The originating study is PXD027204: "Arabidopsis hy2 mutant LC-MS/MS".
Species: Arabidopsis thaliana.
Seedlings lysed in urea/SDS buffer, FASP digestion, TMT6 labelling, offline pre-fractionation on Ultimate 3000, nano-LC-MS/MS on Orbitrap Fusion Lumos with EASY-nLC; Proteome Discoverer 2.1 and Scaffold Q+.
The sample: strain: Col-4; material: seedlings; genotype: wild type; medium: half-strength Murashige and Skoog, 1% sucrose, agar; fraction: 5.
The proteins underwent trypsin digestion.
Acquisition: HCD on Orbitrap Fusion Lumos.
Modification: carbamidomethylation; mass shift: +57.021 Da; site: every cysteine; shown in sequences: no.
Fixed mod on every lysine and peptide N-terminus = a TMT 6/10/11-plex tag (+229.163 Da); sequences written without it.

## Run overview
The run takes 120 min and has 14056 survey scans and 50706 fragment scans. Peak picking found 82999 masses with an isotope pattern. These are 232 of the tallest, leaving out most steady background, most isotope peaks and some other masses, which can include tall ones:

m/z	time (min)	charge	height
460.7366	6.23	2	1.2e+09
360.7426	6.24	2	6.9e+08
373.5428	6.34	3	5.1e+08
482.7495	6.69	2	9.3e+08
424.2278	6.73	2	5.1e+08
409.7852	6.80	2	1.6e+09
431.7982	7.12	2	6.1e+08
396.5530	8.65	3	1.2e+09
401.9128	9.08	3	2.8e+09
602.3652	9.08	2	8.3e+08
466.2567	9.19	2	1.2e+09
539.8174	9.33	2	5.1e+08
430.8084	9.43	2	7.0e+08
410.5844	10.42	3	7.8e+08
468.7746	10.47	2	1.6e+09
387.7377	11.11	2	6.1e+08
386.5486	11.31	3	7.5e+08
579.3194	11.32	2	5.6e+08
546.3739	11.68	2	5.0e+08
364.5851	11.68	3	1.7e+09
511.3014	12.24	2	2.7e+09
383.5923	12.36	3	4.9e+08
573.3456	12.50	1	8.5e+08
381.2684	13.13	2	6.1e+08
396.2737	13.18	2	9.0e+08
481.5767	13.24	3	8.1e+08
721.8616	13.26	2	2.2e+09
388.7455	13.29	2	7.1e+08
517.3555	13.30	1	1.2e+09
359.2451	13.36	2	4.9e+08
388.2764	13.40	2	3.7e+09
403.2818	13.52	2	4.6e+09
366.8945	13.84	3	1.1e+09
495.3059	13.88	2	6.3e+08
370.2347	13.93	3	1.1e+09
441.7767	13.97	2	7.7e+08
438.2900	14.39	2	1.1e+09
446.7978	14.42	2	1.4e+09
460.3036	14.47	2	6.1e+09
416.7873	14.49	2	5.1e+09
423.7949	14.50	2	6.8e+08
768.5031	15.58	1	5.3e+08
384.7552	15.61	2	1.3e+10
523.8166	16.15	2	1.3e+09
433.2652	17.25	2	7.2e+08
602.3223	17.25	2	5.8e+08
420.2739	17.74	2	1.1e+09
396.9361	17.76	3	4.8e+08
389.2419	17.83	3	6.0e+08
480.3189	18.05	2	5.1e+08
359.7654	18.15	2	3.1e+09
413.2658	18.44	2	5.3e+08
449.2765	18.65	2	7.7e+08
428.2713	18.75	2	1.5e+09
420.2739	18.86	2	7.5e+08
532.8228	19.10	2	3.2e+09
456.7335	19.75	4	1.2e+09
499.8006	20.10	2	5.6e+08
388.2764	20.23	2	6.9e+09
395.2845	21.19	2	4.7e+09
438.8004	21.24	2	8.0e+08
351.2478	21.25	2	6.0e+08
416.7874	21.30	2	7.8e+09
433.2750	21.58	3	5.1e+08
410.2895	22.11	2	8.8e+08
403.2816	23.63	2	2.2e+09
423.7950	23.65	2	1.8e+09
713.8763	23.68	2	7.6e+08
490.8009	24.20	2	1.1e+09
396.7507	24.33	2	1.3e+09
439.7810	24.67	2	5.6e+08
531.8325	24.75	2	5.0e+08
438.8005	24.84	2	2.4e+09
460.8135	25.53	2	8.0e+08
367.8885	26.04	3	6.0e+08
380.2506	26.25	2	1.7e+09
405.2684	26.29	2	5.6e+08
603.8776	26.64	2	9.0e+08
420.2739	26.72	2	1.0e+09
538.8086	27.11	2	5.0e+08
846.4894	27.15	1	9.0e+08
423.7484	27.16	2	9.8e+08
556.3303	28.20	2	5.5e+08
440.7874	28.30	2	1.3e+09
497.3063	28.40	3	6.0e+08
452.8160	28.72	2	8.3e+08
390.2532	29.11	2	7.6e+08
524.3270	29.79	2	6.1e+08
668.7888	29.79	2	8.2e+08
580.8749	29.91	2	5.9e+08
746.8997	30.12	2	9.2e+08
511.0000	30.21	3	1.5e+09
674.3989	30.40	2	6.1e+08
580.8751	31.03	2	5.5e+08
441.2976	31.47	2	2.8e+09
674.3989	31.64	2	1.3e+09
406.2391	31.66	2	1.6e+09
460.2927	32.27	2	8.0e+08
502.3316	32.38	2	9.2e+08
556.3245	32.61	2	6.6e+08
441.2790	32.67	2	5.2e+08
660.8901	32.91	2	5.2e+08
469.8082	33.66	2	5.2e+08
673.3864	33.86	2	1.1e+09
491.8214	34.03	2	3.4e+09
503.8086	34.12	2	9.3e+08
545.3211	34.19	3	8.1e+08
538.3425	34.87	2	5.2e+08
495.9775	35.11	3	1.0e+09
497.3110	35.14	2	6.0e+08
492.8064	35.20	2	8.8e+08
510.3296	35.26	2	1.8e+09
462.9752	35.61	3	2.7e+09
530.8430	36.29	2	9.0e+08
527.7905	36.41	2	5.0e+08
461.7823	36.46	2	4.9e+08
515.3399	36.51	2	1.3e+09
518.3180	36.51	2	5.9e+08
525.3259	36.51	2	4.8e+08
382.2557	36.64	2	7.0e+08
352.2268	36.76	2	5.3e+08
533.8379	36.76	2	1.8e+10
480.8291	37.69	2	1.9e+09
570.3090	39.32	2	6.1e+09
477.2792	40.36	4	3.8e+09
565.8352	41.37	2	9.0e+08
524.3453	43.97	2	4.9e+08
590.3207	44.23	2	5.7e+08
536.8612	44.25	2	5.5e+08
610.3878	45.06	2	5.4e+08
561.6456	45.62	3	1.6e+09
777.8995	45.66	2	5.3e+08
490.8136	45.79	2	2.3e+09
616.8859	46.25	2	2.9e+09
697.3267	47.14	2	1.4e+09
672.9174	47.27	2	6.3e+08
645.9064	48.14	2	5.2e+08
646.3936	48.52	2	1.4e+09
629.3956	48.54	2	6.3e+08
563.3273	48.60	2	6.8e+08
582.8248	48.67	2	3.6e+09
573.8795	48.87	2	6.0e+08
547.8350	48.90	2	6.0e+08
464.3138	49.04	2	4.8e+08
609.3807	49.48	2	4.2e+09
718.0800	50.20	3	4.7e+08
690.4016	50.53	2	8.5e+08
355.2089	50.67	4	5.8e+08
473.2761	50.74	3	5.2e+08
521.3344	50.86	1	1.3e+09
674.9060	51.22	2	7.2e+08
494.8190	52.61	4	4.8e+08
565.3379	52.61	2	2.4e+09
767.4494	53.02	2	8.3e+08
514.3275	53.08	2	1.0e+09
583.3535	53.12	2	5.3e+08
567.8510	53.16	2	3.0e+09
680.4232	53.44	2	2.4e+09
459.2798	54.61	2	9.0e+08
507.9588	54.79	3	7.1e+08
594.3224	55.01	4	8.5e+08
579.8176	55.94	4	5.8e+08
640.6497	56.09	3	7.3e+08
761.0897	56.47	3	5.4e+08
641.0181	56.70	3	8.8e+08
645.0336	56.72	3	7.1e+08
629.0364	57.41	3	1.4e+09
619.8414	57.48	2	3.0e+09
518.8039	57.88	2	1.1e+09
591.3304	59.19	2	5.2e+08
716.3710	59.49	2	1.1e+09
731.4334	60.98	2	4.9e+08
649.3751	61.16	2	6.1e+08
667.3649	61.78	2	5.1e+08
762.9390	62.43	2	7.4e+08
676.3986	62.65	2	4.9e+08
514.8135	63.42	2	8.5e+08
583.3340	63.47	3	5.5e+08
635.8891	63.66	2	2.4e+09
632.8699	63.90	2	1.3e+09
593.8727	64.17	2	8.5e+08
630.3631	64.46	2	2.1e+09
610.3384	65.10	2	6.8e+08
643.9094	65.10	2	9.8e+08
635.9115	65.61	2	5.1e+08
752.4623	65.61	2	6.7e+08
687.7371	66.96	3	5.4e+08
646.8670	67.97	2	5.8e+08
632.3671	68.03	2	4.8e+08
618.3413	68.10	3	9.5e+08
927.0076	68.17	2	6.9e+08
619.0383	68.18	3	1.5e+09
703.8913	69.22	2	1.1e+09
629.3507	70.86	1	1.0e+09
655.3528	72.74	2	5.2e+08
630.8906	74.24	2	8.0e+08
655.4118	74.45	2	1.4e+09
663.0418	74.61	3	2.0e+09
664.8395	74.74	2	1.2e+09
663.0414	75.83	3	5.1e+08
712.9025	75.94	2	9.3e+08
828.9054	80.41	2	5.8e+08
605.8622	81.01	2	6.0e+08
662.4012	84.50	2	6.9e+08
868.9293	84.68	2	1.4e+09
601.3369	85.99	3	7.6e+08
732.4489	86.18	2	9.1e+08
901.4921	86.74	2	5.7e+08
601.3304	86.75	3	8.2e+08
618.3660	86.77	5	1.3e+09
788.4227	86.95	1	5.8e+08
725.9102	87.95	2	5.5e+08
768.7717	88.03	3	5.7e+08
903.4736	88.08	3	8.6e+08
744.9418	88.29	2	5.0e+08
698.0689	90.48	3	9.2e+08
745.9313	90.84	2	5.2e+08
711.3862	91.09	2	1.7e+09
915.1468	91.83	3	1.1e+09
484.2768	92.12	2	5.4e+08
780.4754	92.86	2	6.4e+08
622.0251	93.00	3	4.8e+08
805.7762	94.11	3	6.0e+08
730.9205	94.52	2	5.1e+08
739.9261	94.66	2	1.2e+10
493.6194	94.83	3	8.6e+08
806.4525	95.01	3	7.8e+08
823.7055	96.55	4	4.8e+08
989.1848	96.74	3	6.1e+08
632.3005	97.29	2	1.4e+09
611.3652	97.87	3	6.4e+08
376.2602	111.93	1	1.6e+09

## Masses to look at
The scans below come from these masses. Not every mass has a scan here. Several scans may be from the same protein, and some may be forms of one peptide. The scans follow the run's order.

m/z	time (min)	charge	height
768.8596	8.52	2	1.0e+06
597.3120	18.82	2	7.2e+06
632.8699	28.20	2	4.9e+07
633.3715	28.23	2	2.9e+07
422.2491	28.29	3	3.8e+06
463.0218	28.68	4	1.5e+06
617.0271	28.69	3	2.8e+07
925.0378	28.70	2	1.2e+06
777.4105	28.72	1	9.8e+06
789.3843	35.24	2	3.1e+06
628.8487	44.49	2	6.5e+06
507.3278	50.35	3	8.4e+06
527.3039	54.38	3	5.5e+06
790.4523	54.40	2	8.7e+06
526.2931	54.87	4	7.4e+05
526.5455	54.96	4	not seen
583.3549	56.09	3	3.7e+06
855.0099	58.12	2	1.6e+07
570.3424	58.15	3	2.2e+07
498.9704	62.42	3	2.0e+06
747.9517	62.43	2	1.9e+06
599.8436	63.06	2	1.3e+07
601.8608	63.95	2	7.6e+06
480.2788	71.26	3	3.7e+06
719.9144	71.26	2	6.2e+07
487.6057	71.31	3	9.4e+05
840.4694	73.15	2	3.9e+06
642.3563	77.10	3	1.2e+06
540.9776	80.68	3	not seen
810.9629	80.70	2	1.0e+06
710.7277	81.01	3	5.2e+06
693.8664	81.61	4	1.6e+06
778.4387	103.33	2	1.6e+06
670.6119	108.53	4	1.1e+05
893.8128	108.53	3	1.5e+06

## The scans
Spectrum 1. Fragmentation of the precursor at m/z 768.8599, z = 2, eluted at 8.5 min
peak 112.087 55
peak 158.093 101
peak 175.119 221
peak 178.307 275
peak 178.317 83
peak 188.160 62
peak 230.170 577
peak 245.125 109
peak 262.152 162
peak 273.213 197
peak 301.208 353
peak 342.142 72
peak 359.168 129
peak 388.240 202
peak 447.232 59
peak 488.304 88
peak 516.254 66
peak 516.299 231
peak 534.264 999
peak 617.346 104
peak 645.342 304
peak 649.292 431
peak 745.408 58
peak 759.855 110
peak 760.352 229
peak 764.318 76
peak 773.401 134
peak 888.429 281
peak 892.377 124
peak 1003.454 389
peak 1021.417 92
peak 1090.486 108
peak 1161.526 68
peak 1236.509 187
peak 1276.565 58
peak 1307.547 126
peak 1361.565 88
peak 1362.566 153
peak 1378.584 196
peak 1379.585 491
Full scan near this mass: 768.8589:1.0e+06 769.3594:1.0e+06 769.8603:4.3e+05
Fragment matches: 175.119: y1; 262.152: y2; 447.232: y4; 534.264: y5; 649.292: y6; 764.318: y7; 892.377: y8; 1021.417: y9; 1236.509: y11; 301.208: b1; 388.240: b2; 516.299: b3; 645.342: b4; 773.401: b5; 888.429: b6; 1003.454: b7; 1090.486: b8; 1161.526: b9; 158.093: y1-NH3; 245.125: y2-NH3; 359.168: y3-NH3; 516.254: y5-H2O; 273.213: a1; 488.304: a3; 617.346: a4; 745.408: a5; 759.855: p-H2O++; 760.352: p-NH3++; 112.087: Imm-R-NH3; 230.170: whole tag
Top candidate: ASQEQDDSANSR (confidence 99%)

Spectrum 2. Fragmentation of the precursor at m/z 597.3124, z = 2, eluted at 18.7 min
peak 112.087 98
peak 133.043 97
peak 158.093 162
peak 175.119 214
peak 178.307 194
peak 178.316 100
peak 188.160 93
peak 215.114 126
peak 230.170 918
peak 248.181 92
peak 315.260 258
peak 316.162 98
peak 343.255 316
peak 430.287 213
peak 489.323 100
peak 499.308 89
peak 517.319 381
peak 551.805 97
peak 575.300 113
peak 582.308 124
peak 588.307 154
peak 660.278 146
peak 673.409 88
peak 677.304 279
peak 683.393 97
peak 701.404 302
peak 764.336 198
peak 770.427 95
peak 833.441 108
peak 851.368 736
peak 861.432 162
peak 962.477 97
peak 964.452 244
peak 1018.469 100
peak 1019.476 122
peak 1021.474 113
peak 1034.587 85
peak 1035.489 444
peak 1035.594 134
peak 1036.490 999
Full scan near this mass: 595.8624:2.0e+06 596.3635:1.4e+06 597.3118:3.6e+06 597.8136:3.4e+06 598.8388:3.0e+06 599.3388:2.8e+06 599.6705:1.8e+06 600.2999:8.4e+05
Fragment matches: 175.119: y1; 677.304: y6; 764.336: y7; 851.368: y8; 343.255: b1; 430.287: b2; 517.319: b3; 701.404: b5; 861.432: b6; 962.477: b7; 158.093: y1-NH3; 215.114: y2-NH3; 316.162: y3-NH3; 660.278: y6-NH3; 499.308: b3-H2O; 683.393: b5-H2O; 315.260: a1; 489.323: a3; 673.409: a5; 833.441: a6; 588.307: p-H2O++; 112.087: Imm-R-NH3; 133.043: Imm-C(cam); 230.170: whole tag
Top candidate: LSSPSCTGR (confidence 99%)

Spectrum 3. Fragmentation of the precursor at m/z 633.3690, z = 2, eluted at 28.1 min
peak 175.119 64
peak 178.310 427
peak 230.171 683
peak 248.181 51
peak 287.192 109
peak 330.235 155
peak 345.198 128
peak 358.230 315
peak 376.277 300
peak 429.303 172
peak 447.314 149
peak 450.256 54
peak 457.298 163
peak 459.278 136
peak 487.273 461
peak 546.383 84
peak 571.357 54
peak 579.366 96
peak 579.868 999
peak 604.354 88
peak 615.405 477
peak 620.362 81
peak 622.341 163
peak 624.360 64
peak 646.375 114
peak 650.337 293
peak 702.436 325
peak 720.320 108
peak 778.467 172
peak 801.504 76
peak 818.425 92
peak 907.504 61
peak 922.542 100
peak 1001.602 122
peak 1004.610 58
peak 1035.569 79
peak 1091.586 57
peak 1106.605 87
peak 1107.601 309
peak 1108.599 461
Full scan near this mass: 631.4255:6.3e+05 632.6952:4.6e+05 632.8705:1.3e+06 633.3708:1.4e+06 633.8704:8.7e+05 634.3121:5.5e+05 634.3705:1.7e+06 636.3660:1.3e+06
Fragment matches: 376.277: y1; 447.314: y2; 615.405: y4; 778.467: y5; 907.504: y6; 287.192: b1; 358.230: b2; 487.273: b3; 650.337: b4; 818.425: b6; 429.303: y2-H2O; 330.235: a2; 459.278: a3; 622.341: a4; 624.360: p-NH3++; 230.171: whole tag
Top candidate: GAEYPAAK with an M+1 precursor (confidence 99%)

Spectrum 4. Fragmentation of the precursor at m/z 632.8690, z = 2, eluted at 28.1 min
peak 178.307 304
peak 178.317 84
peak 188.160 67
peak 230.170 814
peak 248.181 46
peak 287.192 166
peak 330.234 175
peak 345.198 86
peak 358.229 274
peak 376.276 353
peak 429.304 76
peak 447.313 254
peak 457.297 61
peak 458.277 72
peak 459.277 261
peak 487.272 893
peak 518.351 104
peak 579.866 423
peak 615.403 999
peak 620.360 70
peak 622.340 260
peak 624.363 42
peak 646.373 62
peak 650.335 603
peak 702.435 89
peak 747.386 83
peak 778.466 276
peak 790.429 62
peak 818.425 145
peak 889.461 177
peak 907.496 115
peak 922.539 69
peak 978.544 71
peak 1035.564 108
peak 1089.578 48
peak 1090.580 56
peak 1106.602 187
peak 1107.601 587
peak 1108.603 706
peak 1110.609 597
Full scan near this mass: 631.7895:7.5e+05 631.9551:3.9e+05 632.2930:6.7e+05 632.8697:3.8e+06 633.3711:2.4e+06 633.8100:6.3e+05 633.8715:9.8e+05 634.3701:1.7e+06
Fragment matches: 376.276: y1; 447.313: y2; 518.351: y3; 615.403: y4; 778.466: y5; 978.544: y7; 287.192: b1; 358.229: b2; 487.272: b3; 650.335: b4; 747.386: b5; 818.425: b6; 889.461: b7; 429.304: y2-H2O; 330.234: a2; 459.277: a3; 622.340: a4; 790.429: a6; 230.170: whole tag
Top candidate: GAEYPAAK (confidence 99%)

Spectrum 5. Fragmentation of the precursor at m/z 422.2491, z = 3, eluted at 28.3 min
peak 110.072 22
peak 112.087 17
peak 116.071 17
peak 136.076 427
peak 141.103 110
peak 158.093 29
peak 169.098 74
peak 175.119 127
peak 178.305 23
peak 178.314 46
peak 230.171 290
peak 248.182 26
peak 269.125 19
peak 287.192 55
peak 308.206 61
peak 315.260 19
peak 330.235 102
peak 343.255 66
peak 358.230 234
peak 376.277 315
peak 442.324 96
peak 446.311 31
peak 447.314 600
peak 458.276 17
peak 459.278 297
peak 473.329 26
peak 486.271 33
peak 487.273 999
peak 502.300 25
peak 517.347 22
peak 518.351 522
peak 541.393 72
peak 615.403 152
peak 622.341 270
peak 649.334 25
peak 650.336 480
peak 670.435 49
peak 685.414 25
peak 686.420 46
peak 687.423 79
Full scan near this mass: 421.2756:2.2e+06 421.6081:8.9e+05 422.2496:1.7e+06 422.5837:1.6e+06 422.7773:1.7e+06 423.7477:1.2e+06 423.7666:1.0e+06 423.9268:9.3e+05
Same neutral mass as scan 4, at another charge and at about the same time. The peaks in common include that scan's b1, b2, b3, b4, y1, y2, y3 and y4.
Fragment matches: 376.277: y1; 447.314: y2; 518.351: y3; 615.403: y4; 308.206: y4++; 287.192: b1; 358.230: b2; 487.273: b3; 650.336: b4; 330.235: a2; 459.278: a3; 622.341: a4; 141.103: int(PA-CO); 169.098: int(PA); 136.076: Imm-Y; 230.171: whole tag
Top candidate: GAEYPAAK (confidence 99%)

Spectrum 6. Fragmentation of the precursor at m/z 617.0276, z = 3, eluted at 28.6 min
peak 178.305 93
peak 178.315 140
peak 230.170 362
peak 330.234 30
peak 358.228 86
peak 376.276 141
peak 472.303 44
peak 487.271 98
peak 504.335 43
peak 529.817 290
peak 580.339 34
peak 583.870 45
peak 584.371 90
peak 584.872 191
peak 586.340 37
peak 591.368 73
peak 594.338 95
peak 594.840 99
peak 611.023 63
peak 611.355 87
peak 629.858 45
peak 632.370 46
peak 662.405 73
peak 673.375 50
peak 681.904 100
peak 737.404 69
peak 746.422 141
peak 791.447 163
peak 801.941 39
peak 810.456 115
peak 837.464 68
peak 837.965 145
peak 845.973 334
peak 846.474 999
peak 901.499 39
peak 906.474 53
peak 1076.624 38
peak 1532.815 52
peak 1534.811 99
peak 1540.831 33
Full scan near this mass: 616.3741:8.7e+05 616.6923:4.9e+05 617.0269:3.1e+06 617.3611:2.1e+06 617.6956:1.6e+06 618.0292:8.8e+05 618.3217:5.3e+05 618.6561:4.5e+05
Fragment matches: 376.276: y1; 504.335: y2; 591.368: y3; 662.405: y4; 791.447: y5; 906.474: y6; 632.370: y7++; 681.904: y8++; 746.422: y9++; 358.228: b1; 487.271: b2; 586.340: b3; 472.303: b4++; 529.817: b5++; 594.338: b6++; 629.858: b7++; 673.375: b8++; 737.404: b9++; 330.234: a1; 611.023: p-H2O+++; 611.355: p-NH3+++; 230.170: whole tag; 594.840: b6++ M+1
Top candidate: QEVKDEASQK (confidence 99%)

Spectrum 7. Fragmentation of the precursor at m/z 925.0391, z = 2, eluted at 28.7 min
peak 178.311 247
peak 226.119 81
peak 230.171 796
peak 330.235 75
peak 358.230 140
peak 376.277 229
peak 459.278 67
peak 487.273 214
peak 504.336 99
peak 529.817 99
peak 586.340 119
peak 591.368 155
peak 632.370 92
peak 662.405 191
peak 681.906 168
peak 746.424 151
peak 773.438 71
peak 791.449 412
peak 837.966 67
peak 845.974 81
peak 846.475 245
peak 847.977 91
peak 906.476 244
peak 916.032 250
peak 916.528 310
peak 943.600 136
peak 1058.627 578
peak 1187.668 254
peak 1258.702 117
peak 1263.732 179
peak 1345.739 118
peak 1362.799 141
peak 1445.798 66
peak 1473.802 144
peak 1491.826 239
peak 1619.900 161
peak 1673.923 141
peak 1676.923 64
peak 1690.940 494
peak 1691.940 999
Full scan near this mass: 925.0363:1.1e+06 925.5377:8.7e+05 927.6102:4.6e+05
The same neutral mass as scan 6, at another charge and at about the same time. Recurring here: scan 6's y2, y3, y4, y5, y6, y7++, y8++ and y9++.
Fragment matches: 376.277: y1; 504.336: y2; 591.368: y3; 662.405: y4; 791.449: y5; 906.476: y6; 1263.732: y7; 632.370: y7++; 1362.799: y8; 681.906: y8++; 746.424: y9++; 358.230: b1; 487.273: b2; 586.340: b3; 943.600: b4; 1058.627: b5; 529.817: b5++; 1187.668: b6; 1258.702: b7; 1345.739: b8; 1473.802: b9; 773.438: y5-H2O; 330.235: a1; 459.278: a2; 1445.798: a9; 916.032: p-H2O++; 916.528: p-NH3++; 230.171: whole tag
Top candidate: QEVKDEASQK (confidence 99%)

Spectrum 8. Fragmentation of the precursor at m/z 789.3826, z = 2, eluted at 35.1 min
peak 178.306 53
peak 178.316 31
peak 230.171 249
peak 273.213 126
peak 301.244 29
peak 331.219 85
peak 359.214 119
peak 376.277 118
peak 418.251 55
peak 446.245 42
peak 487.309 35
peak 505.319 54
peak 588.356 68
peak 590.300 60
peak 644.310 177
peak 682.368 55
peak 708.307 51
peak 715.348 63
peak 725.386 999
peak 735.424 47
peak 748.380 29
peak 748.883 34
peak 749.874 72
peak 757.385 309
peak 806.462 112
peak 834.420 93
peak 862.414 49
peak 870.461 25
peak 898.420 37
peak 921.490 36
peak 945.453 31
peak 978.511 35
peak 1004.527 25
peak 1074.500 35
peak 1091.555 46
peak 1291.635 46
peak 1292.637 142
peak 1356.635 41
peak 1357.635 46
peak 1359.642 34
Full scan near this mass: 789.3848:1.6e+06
Fragment matches: 376.277: y1; 505.319: y2; 870.461: y5; 359.214: b1; 446.245: b2; 708.307: b4; 487.309: y2-H2O; 588.356: y3-CH4SO; 735.424: y4-CH4SO; 806.462: y5-CH4SO; 921.490: y6-CH4SO; 644.310: b4-CH4SO; 715.348: b5-CH4SO; 862.414: b6-CH4SO; 331.219: a1; 418.251: a2; 757.385: p-CH4SO++; 230.171: whole tag
Top candidate: ESM(+15.99)DAFM(+15.99)EK (confidence 99%)

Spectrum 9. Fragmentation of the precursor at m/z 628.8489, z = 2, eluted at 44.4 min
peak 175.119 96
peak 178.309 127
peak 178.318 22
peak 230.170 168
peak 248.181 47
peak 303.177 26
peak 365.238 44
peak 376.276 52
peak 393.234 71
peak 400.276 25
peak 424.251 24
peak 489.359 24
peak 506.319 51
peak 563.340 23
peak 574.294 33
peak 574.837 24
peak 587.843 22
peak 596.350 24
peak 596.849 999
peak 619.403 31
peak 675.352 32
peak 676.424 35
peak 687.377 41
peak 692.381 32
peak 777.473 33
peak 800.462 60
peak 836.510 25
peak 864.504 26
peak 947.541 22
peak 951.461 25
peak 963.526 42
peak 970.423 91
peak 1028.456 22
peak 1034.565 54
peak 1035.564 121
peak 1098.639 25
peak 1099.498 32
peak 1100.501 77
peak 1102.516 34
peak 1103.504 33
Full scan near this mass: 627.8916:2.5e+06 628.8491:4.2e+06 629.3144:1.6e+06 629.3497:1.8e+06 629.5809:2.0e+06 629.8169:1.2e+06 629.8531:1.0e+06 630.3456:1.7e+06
Fragment matches: 175.119: y1; 393.234: b1; 506.319: b2; 619.403: b3; 676.424: b4; 777.473: b5; 864.504: b6; 574.294: y6-CH4SO; 687.377: y7-CH4SO; 800.462: y8-CH4SO; 947.541: b7-CH4SO; 365.238: a1; 836.510: a6; 596.849: p-CH4SO++; 230.170: whole tag
Top candidate: YLLGTSM(+15.99)AR (confidence 90%)

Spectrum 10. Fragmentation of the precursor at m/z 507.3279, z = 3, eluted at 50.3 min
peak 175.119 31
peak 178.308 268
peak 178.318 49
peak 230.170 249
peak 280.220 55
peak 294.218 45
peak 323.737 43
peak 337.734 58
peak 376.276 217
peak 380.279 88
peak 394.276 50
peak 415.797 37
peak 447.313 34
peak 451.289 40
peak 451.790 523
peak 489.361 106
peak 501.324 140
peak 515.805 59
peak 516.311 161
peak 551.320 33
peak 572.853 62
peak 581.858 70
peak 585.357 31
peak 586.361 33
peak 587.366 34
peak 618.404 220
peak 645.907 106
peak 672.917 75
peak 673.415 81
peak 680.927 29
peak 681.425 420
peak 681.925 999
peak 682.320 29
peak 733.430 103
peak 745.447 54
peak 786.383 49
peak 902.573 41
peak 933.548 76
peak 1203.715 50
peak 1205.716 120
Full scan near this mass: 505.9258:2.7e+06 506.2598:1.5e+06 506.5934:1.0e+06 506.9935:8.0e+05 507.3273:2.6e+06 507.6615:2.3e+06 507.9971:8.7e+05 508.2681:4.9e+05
Fragment matches: 376.276: y1; 489.361: y2; 618.404: y3; 733.430: y4; 933.548: y6; 294.218: b1++; 337.734: b2++; 394.276: b3++; 902.573: b4; 451.790: b4++; 516.311: b5++; 572.853: b6++; 501.324: p-H2O+++; 230.170: whole tag
Top candidate: KSLDELK (confidence 99%)

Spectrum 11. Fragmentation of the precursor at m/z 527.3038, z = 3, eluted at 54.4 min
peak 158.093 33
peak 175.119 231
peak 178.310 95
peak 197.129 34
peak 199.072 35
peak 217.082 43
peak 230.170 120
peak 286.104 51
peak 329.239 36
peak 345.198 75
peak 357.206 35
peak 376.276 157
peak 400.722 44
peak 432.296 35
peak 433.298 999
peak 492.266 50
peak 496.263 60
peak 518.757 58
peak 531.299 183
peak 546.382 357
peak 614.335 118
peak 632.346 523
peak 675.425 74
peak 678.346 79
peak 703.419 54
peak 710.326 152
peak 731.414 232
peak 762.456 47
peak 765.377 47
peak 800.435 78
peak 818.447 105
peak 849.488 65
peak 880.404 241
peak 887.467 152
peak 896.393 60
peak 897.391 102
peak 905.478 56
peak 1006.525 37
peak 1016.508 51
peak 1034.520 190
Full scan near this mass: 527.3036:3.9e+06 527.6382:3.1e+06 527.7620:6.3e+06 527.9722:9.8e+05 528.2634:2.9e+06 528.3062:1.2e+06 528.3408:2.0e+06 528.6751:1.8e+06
Fragment matches: 376.276: y1; 433.298: y2; 546.382: y3; 675.425: y4; 762.456: y5; 849.488: y6; 329.239: b1; 531.299: b3; 632.346: b4; 731.414: b5; 818.447: b6; 905.478: b7; 1034.520: b8; 614.335: b4-H2O; 800.435: b6-H2O; 887.467: b7-H2O; 1016.508: b8-H2O; 703.419: a5; 1006.525: a8; 199.072: int(DT-H2O); 217.082: int(DT); 230.170: whole tag
Top candidate: VSDTVSSEIGK (confidence 99%)

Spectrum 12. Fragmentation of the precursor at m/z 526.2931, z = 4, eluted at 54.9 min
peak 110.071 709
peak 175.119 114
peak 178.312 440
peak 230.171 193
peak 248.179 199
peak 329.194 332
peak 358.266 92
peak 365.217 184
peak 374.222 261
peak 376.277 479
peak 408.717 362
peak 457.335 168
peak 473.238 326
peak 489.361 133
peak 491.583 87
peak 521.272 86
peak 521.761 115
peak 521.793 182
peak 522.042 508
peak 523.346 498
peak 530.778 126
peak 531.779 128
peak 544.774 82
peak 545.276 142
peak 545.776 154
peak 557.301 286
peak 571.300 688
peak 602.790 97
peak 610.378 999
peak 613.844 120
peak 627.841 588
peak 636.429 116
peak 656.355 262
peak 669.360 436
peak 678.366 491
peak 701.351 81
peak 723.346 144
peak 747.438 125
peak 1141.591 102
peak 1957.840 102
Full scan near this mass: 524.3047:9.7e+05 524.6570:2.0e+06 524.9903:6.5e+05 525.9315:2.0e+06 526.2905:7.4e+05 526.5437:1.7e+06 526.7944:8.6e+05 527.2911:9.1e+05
Fragment matches: 376.277: y1; 523.346: y2; 610.378: y3; 747.438: y4; 374.222: y4++; 408.717: b5++; 473.238: b6++; 521.761: b7++; 1141.591: b8; 571.300: b8++; 627.841: b9++; 678.366: b10++; 358.266: y1-H2O; 365.217: y4-H2O++; 669.360: b10-H2O++; 521.793: p-H2O++++; 522.042: p-NH3++++; 110.071: Imm-H; 230.171: whole tag
Top candidate: MRPSDEPVLTHSFK (confidence 99%)

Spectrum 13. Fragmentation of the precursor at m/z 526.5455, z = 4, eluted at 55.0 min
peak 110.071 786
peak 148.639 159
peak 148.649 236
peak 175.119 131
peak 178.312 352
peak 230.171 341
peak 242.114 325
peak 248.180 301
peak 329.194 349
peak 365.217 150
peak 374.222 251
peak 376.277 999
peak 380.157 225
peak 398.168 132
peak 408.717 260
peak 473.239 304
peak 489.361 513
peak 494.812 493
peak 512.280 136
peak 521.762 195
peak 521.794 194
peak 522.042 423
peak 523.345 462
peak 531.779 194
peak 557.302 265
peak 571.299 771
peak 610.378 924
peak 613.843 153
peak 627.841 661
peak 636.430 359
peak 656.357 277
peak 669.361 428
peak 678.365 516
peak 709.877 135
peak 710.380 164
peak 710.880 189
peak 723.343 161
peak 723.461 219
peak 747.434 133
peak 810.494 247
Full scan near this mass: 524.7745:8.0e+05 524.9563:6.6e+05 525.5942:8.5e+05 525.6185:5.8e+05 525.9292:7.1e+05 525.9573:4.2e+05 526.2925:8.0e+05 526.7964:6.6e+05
Fragment matches: 376.277: y1; 523.345: y2; 610.378: y3; 747.434: y4; 374.222: y4++; 408.717: b5++; 473.239: b6++; 521.762: b7++; 571.299: b8++; 627.841: b9++; 678.365: b10++; 365.217: y4-H2O++; 669.361: b10-H2O++; 521.794: p-H2O++++; 522.042: p-NH3++++; 110.071: Imm-H; 230.171: whole tag
Top candidate: MRPSDEPVLTHSFK with an M+1 precursor (confidence 99%)

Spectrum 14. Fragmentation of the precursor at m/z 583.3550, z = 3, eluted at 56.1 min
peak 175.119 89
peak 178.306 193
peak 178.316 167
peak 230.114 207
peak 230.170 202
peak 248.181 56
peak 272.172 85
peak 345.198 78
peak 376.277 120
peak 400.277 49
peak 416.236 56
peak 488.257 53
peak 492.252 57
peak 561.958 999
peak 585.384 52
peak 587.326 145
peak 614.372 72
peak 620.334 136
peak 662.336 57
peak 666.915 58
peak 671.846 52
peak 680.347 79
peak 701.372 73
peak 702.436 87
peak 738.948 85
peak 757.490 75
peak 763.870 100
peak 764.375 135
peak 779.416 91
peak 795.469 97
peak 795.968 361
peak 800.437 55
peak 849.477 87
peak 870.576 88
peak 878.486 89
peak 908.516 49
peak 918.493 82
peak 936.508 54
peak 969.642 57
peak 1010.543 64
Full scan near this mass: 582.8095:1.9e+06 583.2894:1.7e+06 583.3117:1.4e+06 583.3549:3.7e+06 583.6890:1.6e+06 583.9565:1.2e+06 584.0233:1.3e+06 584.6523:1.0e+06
Fragment matches: 175.119: y1; 272.172: y2; 757.490: y4; 870.576: y5; 969.642: y6; 585.384: y8++; 666.915: y9++; 702.436: y10++; 345.198: b1; 416.236: b2; 680.347: b4; 779.416: b5; 878.486: b6; 738.948: b9++; 662.336: b4-H2O; 230.170: whole tag
Top candidate: DAYTVVIQKPR (confidence 99%)

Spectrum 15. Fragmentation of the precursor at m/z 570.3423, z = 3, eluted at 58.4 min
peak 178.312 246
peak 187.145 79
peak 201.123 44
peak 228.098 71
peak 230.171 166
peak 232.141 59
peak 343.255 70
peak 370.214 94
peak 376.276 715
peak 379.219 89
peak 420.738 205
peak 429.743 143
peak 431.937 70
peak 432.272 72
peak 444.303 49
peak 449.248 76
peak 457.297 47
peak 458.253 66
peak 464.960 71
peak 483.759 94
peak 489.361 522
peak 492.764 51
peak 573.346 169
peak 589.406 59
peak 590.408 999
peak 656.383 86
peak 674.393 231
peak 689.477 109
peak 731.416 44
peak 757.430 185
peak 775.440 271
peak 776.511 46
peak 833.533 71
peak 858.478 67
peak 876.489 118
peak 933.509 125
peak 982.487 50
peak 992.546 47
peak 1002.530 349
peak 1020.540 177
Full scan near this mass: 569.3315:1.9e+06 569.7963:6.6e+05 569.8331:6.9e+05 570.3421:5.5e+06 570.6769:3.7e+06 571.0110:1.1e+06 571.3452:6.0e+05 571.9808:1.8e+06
Fragment matches: 376.276: y1; 489.361: y2; 590.408: y3; 689.477: y4; 776.511: y5; 833.533: y6; 343.255: b1; 444.303: b2; 573.346: b3; 674.393: b4; 775.440: b5; 876.489: b6; 933.509: b7; 1020.540: b8; 656.383: b4-H2O; 757.430: b5-H2O; 858.478: b6-H2O; 1002.530: b8-H2O; 992.546: a8; 201.123: int(VT); 230.171: whole tag
Top candidate: ITETTTGSVTLK (confidence 99%)

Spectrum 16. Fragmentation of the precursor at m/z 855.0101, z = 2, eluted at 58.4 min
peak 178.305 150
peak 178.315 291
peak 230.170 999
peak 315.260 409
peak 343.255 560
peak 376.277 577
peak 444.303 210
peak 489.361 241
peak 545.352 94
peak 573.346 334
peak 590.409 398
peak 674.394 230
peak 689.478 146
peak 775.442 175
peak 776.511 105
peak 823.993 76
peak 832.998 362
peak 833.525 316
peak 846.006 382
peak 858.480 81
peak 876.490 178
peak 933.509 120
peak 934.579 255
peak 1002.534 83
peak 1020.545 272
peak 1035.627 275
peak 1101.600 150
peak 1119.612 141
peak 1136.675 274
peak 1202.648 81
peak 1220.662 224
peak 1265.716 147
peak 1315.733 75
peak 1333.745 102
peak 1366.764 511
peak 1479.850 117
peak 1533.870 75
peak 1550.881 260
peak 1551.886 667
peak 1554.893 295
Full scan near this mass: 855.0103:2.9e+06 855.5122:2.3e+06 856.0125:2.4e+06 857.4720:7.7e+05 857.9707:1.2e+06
Same neutral mass as scan 15, at another charge and at about the same time. Shared peaks include scan 15's b7, b8, y1, y2, y3, y4, y5 and y6.
Fragment matches: 376.277: y1; 489.361: y2; 590.409: y3; 689.478: y4; 776.511: y5; 833.525: y6; 934.579: y7; 1035.627: y8; 1136.675: y9; 1265.716: y10; 1366.764: y11; 343.255: b1; 444.303: b2; 573.346: b3; 674.394: b4; 775.442: b5; 876.490: b6; 933.509: b7; 1020.545: b8; 1119.612: b9; 1220.662: b10; 1333.745: b11; 858.480: b6-H2O; 1002.534: b8-H2O; 1101.600: b9-H2O; 1202.648: b10-H2O; 1315.733: b11-H2O; 315.260: a1; 545.352: a3; 846.006: p-H2O++; 230.170: whole tag
Top candidate: ITETTTGSVTLK (confidence 99%)

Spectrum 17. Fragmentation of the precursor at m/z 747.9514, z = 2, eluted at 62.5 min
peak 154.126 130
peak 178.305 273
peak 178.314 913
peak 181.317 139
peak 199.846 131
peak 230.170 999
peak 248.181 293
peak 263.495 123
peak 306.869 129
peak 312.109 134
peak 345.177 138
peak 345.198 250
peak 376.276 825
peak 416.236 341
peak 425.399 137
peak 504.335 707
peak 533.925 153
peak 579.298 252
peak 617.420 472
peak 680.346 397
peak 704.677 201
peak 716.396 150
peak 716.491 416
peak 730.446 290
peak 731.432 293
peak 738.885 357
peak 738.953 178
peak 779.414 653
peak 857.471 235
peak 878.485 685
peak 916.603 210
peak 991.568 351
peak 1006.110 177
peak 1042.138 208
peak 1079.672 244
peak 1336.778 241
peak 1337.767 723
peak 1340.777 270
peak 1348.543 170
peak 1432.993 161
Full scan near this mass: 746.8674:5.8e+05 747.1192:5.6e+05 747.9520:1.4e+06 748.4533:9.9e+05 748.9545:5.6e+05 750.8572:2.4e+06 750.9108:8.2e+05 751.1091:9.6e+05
Relative to scan 14, the neutral mass is about 253.15 Da lighter. The peaks in common include that scan's b1, b2, b4, b5 and b6. Moved by the same mass: scan 14's y4 to 504.335 (y2 here), y5 to 617.420 (y3 here), y6 to 716.491 (y4 here).
Fragment matches: 376.276: y1; 504.335: y2; 617.420: y3; 716.491: y4; 916.603: y6; 1079.672: y7; 345.198: b1; 416.236: b2; 579.298: b3; 680.346: b4; 779.414: b5; 878.485: b6; 991.568: b7; 738.953: p-H2O++; 230.170: whole tag
Top candidate: DAYTVVIQK (confidence 99%)

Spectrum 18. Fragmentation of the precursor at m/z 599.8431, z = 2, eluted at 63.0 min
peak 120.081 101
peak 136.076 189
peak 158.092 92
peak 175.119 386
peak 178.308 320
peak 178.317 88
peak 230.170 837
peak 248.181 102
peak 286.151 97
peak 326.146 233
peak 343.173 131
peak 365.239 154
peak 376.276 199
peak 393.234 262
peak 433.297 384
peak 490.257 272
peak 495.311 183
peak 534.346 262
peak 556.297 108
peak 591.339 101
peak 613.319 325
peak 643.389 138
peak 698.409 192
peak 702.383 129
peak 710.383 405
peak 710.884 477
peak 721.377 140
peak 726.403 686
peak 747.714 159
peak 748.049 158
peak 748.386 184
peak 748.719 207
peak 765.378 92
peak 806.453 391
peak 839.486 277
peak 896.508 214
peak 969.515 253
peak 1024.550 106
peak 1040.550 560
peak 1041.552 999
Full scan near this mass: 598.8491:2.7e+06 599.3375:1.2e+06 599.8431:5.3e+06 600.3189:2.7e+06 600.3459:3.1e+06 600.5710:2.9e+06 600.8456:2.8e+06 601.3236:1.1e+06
Fragment matches: 175.119: y1; 643.389: y6; 806.453: y7; 393.234: b1; 556.297: b2; 613.319: b3; 726.403: b4; 839.486: b5; 896.508: b6; 158.092: y1-NH3; 286.151: y2-NH3; 343.173: y3-NH3; 365.239: a1; 698.409: a4; 136.076: Imm-Y; 230.170: whole tag
Top candidate: YYGLLGQR (confidence 99%)

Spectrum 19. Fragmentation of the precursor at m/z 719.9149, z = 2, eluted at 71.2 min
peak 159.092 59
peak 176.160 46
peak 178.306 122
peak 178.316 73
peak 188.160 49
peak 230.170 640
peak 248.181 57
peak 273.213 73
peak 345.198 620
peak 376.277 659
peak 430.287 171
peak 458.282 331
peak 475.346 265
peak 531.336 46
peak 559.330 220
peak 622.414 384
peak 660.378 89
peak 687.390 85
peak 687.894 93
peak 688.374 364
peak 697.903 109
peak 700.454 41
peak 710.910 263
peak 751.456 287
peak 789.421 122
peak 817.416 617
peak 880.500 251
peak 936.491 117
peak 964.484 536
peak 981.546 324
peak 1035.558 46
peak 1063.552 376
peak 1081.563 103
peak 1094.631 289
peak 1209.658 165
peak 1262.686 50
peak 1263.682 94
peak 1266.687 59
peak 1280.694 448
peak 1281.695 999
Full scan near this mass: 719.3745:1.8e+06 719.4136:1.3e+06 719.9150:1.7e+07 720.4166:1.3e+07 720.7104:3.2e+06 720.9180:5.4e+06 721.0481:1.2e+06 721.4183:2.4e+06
Fragment matches: 376.277: y1; 475.346: y2; 622.414: y3; 751.456: y4; 880.500: y5; 981.546: y6; 1094.631: y7; 345.198: b1; 458.282: b2; 559.330: b3; 688.374: b4; 817.416: b5; 964.484: b6; 1063.552: b7; 430.287: a2; 531.336: a3; 660.378: a4; 789.421: a5; 936.491: a6; 1035.558: a7; 710.910: p-H2O++; 230.170: whole tag
Top candidate: DLTEEFVK (confidence 99%)

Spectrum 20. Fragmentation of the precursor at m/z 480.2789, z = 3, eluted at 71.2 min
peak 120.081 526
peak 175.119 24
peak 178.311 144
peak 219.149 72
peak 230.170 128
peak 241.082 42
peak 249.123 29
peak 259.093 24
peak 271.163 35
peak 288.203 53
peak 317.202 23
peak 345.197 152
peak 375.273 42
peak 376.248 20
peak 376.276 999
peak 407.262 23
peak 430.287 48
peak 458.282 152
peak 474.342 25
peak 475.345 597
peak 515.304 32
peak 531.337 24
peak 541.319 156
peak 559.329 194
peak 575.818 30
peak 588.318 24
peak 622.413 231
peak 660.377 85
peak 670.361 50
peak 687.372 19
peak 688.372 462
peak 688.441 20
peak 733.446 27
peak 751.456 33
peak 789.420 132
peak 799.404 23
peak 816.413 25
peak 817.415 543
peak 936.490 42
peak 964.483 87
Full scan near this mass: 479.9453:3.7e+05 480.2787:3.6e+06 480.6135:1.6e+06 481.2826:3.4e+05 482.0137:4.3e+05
The same neutral mass as scan 19, in a different charge state and at about the same time. Shared peaks include scan 19's b3, b4, b5, b6, y1, y2, y3 and y4.
Fragment matches: 376.276: y1; 475.345: y2; 622.413: y3; 751.456: y4; 345.197: b1; 458.282: b2; 559.329: b3; 688.372: b4; 817.415: b5; 964.483: b6; 733.446: y4-H2O; 541.319: b3-H2O; 670.361: b4-H2O; 799.404: b5-H2O; 317.202: a1; 430.287: a2; 531.337: a3; 660.377: a4; 789.420: a5; 936.490: a6; 241.082: int(EE-H2O); 259.093: int(EE); 120.081: Imm-F; 230.170: whole tag
Top candidate: DLTEEFVK (confidence 99%)

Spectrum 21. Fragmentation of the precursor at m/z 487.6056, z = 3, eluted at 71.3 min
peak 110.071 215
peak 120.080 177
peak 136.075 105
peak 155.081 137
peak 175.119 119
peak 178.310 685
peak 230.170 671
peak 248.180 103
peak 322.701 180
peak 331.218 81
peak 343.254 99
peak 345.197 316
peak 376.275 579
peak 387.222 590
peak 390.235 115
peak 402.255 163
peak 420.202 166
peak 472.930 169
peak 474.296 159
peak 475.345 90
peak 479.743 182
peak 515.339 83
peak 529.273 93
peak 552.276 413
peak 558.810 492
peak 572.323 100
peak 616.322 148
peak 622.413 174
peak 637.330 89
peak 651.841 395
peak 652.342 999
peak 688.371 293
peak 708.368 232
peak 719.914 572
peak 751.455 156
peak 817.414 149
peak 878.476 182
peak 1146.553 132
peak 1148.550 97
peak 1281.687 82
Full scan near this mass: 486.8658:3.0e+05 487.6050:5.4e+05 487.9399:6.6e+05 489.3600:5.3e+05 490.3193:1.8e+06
Against scan 19, this peptide measures about 21.98 Da heavier. Shared peaks include scan 19's b1, b4, y1, y2 and y3.
Fragment matches: 376.275: y1; 475.345: y2; 622.413: y3; 387.222: y4++; 558.810: y7++; 345.197: b1; 688.371: b4; 120.080: Imm-F; 230.170: whole tag
Top candidate: DLTEEFVK + a sodium ion in place of a proton (+21.982 Da) (site open) (confidence 90%)

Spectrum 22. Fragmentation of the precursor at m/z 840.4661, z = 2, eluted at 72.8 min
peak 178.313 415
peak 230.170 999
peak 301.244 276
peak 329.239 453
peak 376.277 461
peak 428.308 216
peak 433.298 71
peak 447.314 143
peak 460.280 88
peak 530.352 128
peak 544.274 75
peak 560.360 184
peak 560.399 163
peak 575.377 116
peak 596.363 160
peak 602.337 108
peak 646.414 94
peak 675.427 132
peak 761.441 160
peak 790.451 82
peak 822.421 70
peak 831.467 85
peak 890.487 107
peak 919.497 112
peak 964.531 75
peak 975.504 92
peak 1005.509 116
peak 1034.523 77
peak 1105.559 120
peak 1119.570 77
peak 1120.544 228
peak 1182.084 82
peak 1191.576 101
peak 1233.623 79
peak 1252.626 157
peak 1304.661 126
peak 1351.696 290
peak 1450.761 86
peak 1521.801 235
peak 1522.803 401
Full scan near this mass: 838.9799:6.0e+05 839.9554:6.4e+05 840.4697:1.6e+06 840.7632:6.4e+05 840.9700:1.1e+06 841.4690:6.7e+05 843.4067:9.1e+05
Fragment matches: 376.277: y1; 447.314: y2; 560.399: y3; 675.427: y4; 790.451: y5; 919.497: y6; 1034.523: y7; 1105.559: y8; 1252.626: y9; 1351.696: y10; 329.239: b1; 428.308: b2; 575.377: b3; 646.414: b4; 761.441: b5; 890.487: b6; 1005.509: b7; 1120.544: b8; 1233.623: b9; 1304.661: b10; 544.274: y8-H2O++; 301.244: a1; 831.467: p-H2O++; 230.170: whole tag
Top candidate: VVFADEDDIAK (confidence 99%)

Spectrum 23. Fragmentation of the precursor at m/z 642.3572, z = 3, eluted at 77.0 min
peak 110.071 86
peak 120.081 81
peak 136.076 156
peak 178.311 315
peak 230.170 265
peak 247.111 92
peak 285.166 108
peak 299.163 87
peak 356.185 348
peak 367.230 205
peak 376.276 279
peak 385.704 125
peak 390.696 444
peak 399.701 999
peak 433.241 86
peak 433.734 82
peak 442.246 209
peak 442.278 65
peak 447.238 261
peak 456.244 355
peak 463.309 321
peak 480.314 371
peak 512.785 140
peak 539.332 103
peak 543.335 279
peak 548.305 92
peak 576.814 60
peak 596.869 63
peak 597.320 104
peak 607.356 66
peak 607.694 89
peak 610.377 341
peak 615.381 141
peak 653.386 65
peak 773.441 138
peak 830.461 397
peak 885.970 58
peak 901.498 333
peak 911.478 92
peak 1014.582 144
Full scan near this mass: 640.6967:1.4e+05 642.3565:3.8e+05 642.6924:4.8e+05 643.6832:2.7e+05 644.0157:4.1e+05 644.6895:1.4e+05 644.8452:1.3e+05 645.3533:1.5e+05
Fragment matches: 376.276: y1; 463.309: y2; 610.377: y3; 773.441: y4; 830.461: y5; 901.498: y6; 1014.582: y7; 597.320: b3; 299.163: b3++; 356.185: b4++; 399.701: b5++; 911.478: b6; 456.244: b6++; 512.785: b7++; 548.305: b8++; 576.814: b9++; 442.246: b2-H2O; 390.696: b5-H2O++; 447.238: b6-H2O++; 110.071: Imm-H; 120.081: Imm-F; 136.076: Imm-Y; 230.170: whole tag
Top candidate: ETHNSLLAGYFSK (confidence 99%)

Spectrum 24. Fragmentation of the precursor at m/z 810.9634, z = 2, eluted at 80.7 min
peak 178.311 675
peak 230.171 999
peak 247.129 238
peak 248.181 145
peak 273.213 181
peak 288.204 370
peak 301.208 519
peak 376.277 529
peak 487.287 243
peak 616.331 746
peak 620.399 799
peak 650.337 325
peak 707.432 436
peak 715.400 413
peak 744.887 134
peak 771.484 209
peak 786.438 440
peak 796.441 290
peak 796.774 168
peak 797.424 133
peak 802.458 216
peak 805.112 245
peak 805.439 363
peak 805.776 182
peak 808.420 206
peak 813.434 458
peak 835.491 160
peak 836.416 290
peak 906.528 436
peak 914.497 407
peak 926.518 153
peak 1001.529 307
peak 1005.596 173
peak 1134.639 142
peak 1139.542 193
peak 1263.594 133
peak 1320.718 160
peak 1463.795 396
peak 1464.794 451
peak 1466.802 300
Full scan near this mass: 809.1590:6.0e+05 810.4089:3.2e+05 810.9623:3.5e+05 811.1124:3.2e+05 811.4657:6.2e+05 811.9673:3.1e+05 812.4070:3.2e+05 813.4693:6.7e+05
Fragment matches: 376.277: y1; 620.399: y3; 707.432: y4; 835.491: y5; 906.528: y6; 1005.596: y7; 1134.639: y8; 1320.718: y9; 301.208: b1; 487.287: b2; 616.331: b3; 715.400: b4; 786.438: b5; 914.497: b6; 1001.529: b7; 273.213: a1; 802.458: p-NH3++; 230.171: whole tag
Top candidate: AWEVAQSPFK (confidence 99%)

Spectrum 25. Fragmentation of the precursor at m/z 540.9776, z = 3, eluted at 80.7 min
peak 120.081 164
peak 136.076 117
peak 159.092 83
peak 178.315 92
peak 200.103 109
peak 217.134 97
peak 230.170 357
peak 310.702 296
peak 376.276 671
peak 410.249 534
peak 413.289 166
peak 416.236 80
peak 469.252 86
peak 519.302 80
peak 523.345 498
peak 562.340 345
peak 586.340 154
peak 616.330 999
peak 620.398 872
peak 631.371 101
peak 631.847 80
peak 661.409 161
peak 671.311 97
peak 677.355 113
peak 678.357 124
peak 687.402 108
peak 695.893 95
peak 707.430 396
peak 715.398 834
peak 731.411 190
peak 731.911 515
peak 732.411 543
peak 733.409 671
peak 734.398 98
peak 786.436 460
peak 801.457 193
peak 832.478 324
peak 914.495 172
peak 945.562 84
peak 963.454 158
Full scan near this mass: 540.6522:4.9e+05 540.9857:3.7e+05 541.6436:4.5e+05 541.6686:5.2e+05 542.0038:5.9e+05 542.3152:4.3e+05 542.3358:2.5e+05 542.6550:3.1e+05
Same neutral mass as scan 24, in a different charge state and at about the same time. Shared peaks include that scan's b3, b4, b5, b6, y1, y3 and y4.
Fragment matches: 376.276: y1; 523.345: y2; 620.398: y3; 310.702: y3++; 707.430: y4; 616.330: b3; 715.398: b4; 786.436: b5; 914.495: b6; 687.402: a4; 200.103: int(AQ); 120.081: Imm-F; 159.092: Imm-W; 230.170: whole tag
Top candidate: AWEVAQSPFK (confidence 99%)

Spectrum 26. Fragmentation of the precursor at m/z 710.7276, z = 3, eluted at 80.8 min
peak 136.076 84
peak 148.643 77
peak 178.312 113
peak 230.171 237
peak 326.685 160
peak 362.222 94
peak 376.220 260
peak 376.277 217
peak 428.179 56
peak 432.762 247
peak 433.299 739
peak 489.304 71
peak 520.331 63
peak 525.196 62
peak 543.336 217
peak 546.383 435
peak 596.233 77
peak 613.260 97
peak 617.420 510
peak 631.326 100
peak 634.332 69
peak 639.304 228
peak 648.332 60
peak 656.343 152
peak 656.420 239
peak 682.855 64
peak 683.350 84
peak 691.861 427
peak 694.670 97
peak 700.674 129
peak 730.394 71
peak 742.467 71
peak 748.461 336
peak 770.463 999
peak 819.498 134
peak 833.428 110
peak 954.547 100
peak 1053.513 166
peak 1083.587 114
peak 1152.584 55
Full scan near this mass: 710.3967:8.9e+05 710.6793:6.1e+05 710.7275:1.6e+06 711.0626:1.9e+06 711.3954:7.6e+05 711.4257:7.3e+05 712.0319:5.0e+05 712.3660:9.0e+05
Fragment matches: 376.277: y1; 433.299: y2; 546.383: y3; 617.420: y4; 748.461: y5; 819.498: y6; 543.336: b3; 656.420: b4; 770.463: b5; 954.547: b7; 1083.587: b8; 742.467: a5; 428.179: int(NPSE); 613.260: int(PSENNA); 230.171: whole tag
Top candidate: LAELNPSENNAMALGK (confidence 99%)

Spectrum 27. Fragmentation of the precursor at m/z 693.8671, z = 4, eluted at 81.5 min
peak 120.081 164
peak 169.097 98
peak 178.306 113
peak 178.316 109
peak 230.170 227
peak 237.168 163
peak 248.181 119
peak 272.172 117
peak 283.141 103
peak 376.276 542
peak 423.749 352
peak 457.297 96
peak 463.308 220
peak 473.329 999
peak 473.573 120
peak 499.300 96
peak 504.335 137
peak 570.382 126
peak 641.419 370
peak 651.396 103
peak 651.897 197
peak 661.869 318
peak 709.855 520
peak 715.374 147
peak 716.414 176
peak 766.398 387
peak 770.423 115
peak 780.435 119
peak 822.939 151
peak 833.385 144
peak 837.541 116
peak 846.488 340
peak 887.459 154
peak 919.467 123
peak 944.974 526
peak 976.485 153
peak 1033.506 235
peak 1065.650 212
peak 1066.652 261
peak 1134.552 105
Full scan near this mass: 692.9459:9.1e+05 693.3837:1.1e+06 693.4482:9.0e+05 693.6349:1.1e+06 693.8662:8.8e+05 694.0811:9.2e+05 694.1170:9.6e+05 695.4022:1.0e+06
Fragment matches: 376.276: y1; 473.329: y2; 237.168: y2++; 716.414: y4; 457.297: b2; 780.435: b4; 709.855: b10++; 473.573: b10+++; 766.398: b11++; 822.939: b12++; 887.459: b13++; 944.974: b14++; 770.423: y5-NH3; 169.097: int(PA); 283.141: int(PAN); 230.170: whole tag
Top candidate: NLWHLSHEGDLLEDPANEPK (confidence 99%)
Further peaks fit a co-eluting peptide: INIAPVLDPAPSSAQK (3+, m/z 693.75): 504.335: y2; 570.382: b3; 641.419: b4; 837.541: b6; 846.488: y6; 1065.650: b8

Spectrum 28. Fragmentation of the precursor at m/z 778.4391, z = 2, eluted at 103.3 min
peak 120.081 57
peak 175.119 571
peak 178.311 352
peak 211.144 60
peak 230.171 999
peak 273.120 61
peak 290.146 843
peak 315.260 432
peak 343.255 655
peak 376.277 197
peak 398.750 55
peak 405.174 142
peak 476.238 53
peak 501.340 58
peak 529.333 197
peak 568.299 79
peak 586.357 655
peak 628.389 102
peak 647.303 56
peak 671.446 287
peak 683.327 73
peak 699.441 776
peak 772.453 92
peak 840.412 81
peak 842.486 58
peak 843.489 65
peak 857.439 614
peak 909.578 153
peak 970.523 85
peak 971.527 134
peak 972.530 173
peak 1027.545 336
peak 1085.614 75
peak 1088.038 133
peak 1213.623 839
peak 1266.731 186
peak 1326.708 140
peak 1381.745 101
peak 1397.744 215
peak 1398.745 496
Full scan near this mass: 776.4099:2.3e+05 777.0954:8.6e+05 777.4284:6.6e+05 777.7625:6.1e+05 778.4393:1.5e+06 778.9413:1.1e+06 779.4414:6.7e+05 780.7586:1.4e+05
Fragment matches: 175.119: y1; 290.146: y2; 405.174: y3; 647.303: y5; 857.439: y7; 970.523: y8; 1027.545: y9; 1213.623: y10; 343.255: b1; 529.333: b2; 586.357: b3; 699.441: b4; 909.578: b6; 1266.731: b9; 273.120: y2-NH3; 840.412: y7-NH3; 315.260: a1; 501.340: a2; 671.446: a4; 211.144: int(IP); 568.299: int(PLLED); 683.327: int(PLLEDD); 230.171: whole tag
Top candidate: IWGIPLLEDDR (confidence 99%)

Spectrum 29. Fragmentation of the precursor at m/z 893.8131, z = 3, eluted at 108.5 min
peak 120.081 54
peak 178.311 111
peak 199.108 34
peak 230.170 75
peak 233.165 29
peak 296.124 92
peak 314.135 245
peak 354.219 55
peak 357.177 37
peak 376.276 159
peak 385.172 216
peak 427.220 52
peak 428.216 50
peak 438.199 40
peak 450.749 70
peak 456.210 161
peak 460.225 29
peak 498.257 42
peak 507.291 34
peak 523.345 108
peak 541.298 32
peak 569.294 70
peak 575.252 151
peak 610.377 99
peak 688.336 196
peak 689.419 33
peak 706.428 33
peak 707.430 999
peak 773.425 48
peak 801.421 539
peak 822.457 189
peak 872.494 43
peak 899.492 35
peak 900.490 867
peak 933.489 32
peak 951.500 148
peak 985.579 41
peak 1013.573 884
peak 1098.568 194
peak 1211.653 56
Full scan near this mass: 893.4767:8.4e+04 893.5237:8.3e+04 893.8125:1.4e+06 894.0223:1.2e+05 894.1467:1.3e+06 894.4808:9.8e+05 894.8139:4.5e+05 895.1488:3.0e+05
Fragment matches: 376.276: y1; 523.345: y2; 610.377: y3; 707.430: y4; 354.219: y4++; 822.457: y5; 951.500: y6; 1098.568: y7; 460.225: b2; 575.252: b3; 688.336: b4; 801.421: b5; 900.490: b6; 1013.573: b7; 689.419: y4-H2O; 933.489: y6-H2O; 773.425: a5; 872.494: a6; 985.579: a7; 199.108: int(PT); 296.124: int(PTD-H2O); 314.135: int(PTD); 385.172: int(PTDA); 427.220: int(LPTD); 456.210: int(PTDAA); 569.294: int(PTDAAL); 120.081: Imm-F; 230.170: whole tag
Top candidate: DDDLLVLPTDAALFEDPSFK (confidence 99%)

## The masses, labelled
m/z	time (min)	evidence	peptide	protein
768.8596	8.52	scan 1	ASQEQDDSANSR	ER membrane protein complex subunit 4 (A0A7G2F9S3)
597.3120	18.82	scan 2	LSSPSCTGR	SIT4 phosphatase-associated family protein (F4I6B2)
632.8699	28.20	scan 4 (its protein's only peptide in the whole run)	GAEYPAAK	RAD23D (rests on one peptide)
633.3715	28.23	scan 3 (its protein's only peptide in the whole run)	GAEYPAAK with an M+1 precursor	RAD23D (rests on one peptide)
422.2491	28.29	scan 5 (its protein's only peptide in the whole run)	GAEYPAAK	RAD23D (rests on one peptide)
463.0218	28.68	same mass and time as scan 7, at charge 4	QEVKDEASQK	PATL3
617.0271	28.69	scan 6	QEVKDEASQK	PATL3
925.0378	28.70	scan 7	QEVKDEASQK	PATL3
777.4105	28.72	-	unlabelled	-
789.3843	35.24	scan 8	ESM(+15.99)DAFM(+15.99)EK	At4g24830
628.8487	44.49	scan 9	YLLGTSM(+15.99)AR	At4g24830
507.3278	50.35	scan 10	KSLDELK	PATL3
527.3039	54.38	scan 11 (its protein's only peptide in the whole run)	VSDTVSSEIGK	VTE6 (rests on one peptide)
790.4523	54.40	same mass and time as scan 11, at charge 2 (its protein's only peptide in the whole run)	VSDTVSSEIGK	VTE6 (rests on one peptide)
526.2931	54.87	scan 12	MRPSDEPVLTHSFK	PATL3
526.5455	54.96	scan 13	MRPSDEPVLTHSFK with an M+1 precursor	PATL3
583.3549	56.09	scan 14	DAYTVVIQKPR	PATL3
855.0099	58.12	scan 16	ITETTTGSVTLK	At4g24830
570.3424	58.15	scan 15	ITETTTGSVTLK	At4g24830
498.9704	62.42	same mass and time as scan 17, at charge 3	DAYTVVIQK	PATL3
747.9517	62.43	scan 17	DAYTVVIQK	PATL3
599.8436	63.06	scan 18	YYGLLGQR	At1g80930/F23A5_23 (Q9SAG7)
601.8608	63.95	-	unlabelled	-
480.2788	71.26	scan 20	DLTEEFVK	At4g24830
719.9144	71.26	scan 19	DLTEEFVK	At4g24830
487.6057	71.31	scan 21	DLTEEFVK, carrying a sodium ion in place of a proton (+21.982 Da) at an undetermined site	At4g24830
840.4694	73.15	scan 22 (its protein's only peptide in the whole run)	VVFADEDDIAK	PRR1 (rests on one peptide)
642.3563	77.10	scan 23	ETHNSLLAGYFSK	SIT4 phosphatase-associated family protein (F4I6B2)
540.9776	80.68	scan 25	AWEVAQSPFK	ER membrane protein complex subunit 4 (A0A7G2F9S3)
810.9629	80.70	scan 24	AWEVAQSPFK	ER membrane protein complex subunit 4 (A0A7G2F9S3)
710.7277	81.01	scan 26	LAELNPSENNAMALGK	At1g80930/F23A5_23 (Q9SAG7)
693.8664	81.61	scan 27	NLWHLSHEGDLLEDPANEPK	At4g24830
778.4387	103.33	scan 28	IWGIPLLEDDR	PATL3
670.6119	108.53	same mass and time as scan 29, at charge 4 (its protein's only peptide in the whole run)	DDDLLVLPTDAALFEDPSFK	APXT (rests on one peptide)
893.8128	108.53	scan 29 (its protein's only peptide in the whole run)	DDDLLVLPTDAALFEDPSFK	APXT (rests on one peptide)

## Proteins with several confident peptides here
- Scans 1, 24 and 25: 2 peptides of ER membrane protein complex subunit 4 (AT9943_LOCUS18832, A0A7G2F9S3). These scans cover residues 39-50 and 64-73 of its 716 residues.
- Scans 2 and 23: 2 peptides of SIT4 phosphatase-associated family protein (At1g30470, F4I6B2). These scans cover residues 115-127 and 232-240 of its 811 residues.
- Scans 6, 7, 10, 12, 13, 14, 17 and 28: 6 peptides of Patellin-3 (PATL3, Q56Z59). These scans cover residues 83-92, 125-131, 152-162, 435-445 and 447-460 of its 490 residues.
- Scans 8, 9, 15, 16, 19, 20, 21 and 27: 5 peptides of Argininosuccinate synthase, chloroplastic (At4g24830, Q9SZX3). These scans cover residues 157-164, 181-189, 274-293 and 417-437 of its 494 residues.
- Scans 18 and 26: 2 peptides of At1g80930/F23A5_23 (At1g80930, Q9SAG7). These scans cover residues 313-328 and 701-708 of its 900 residues.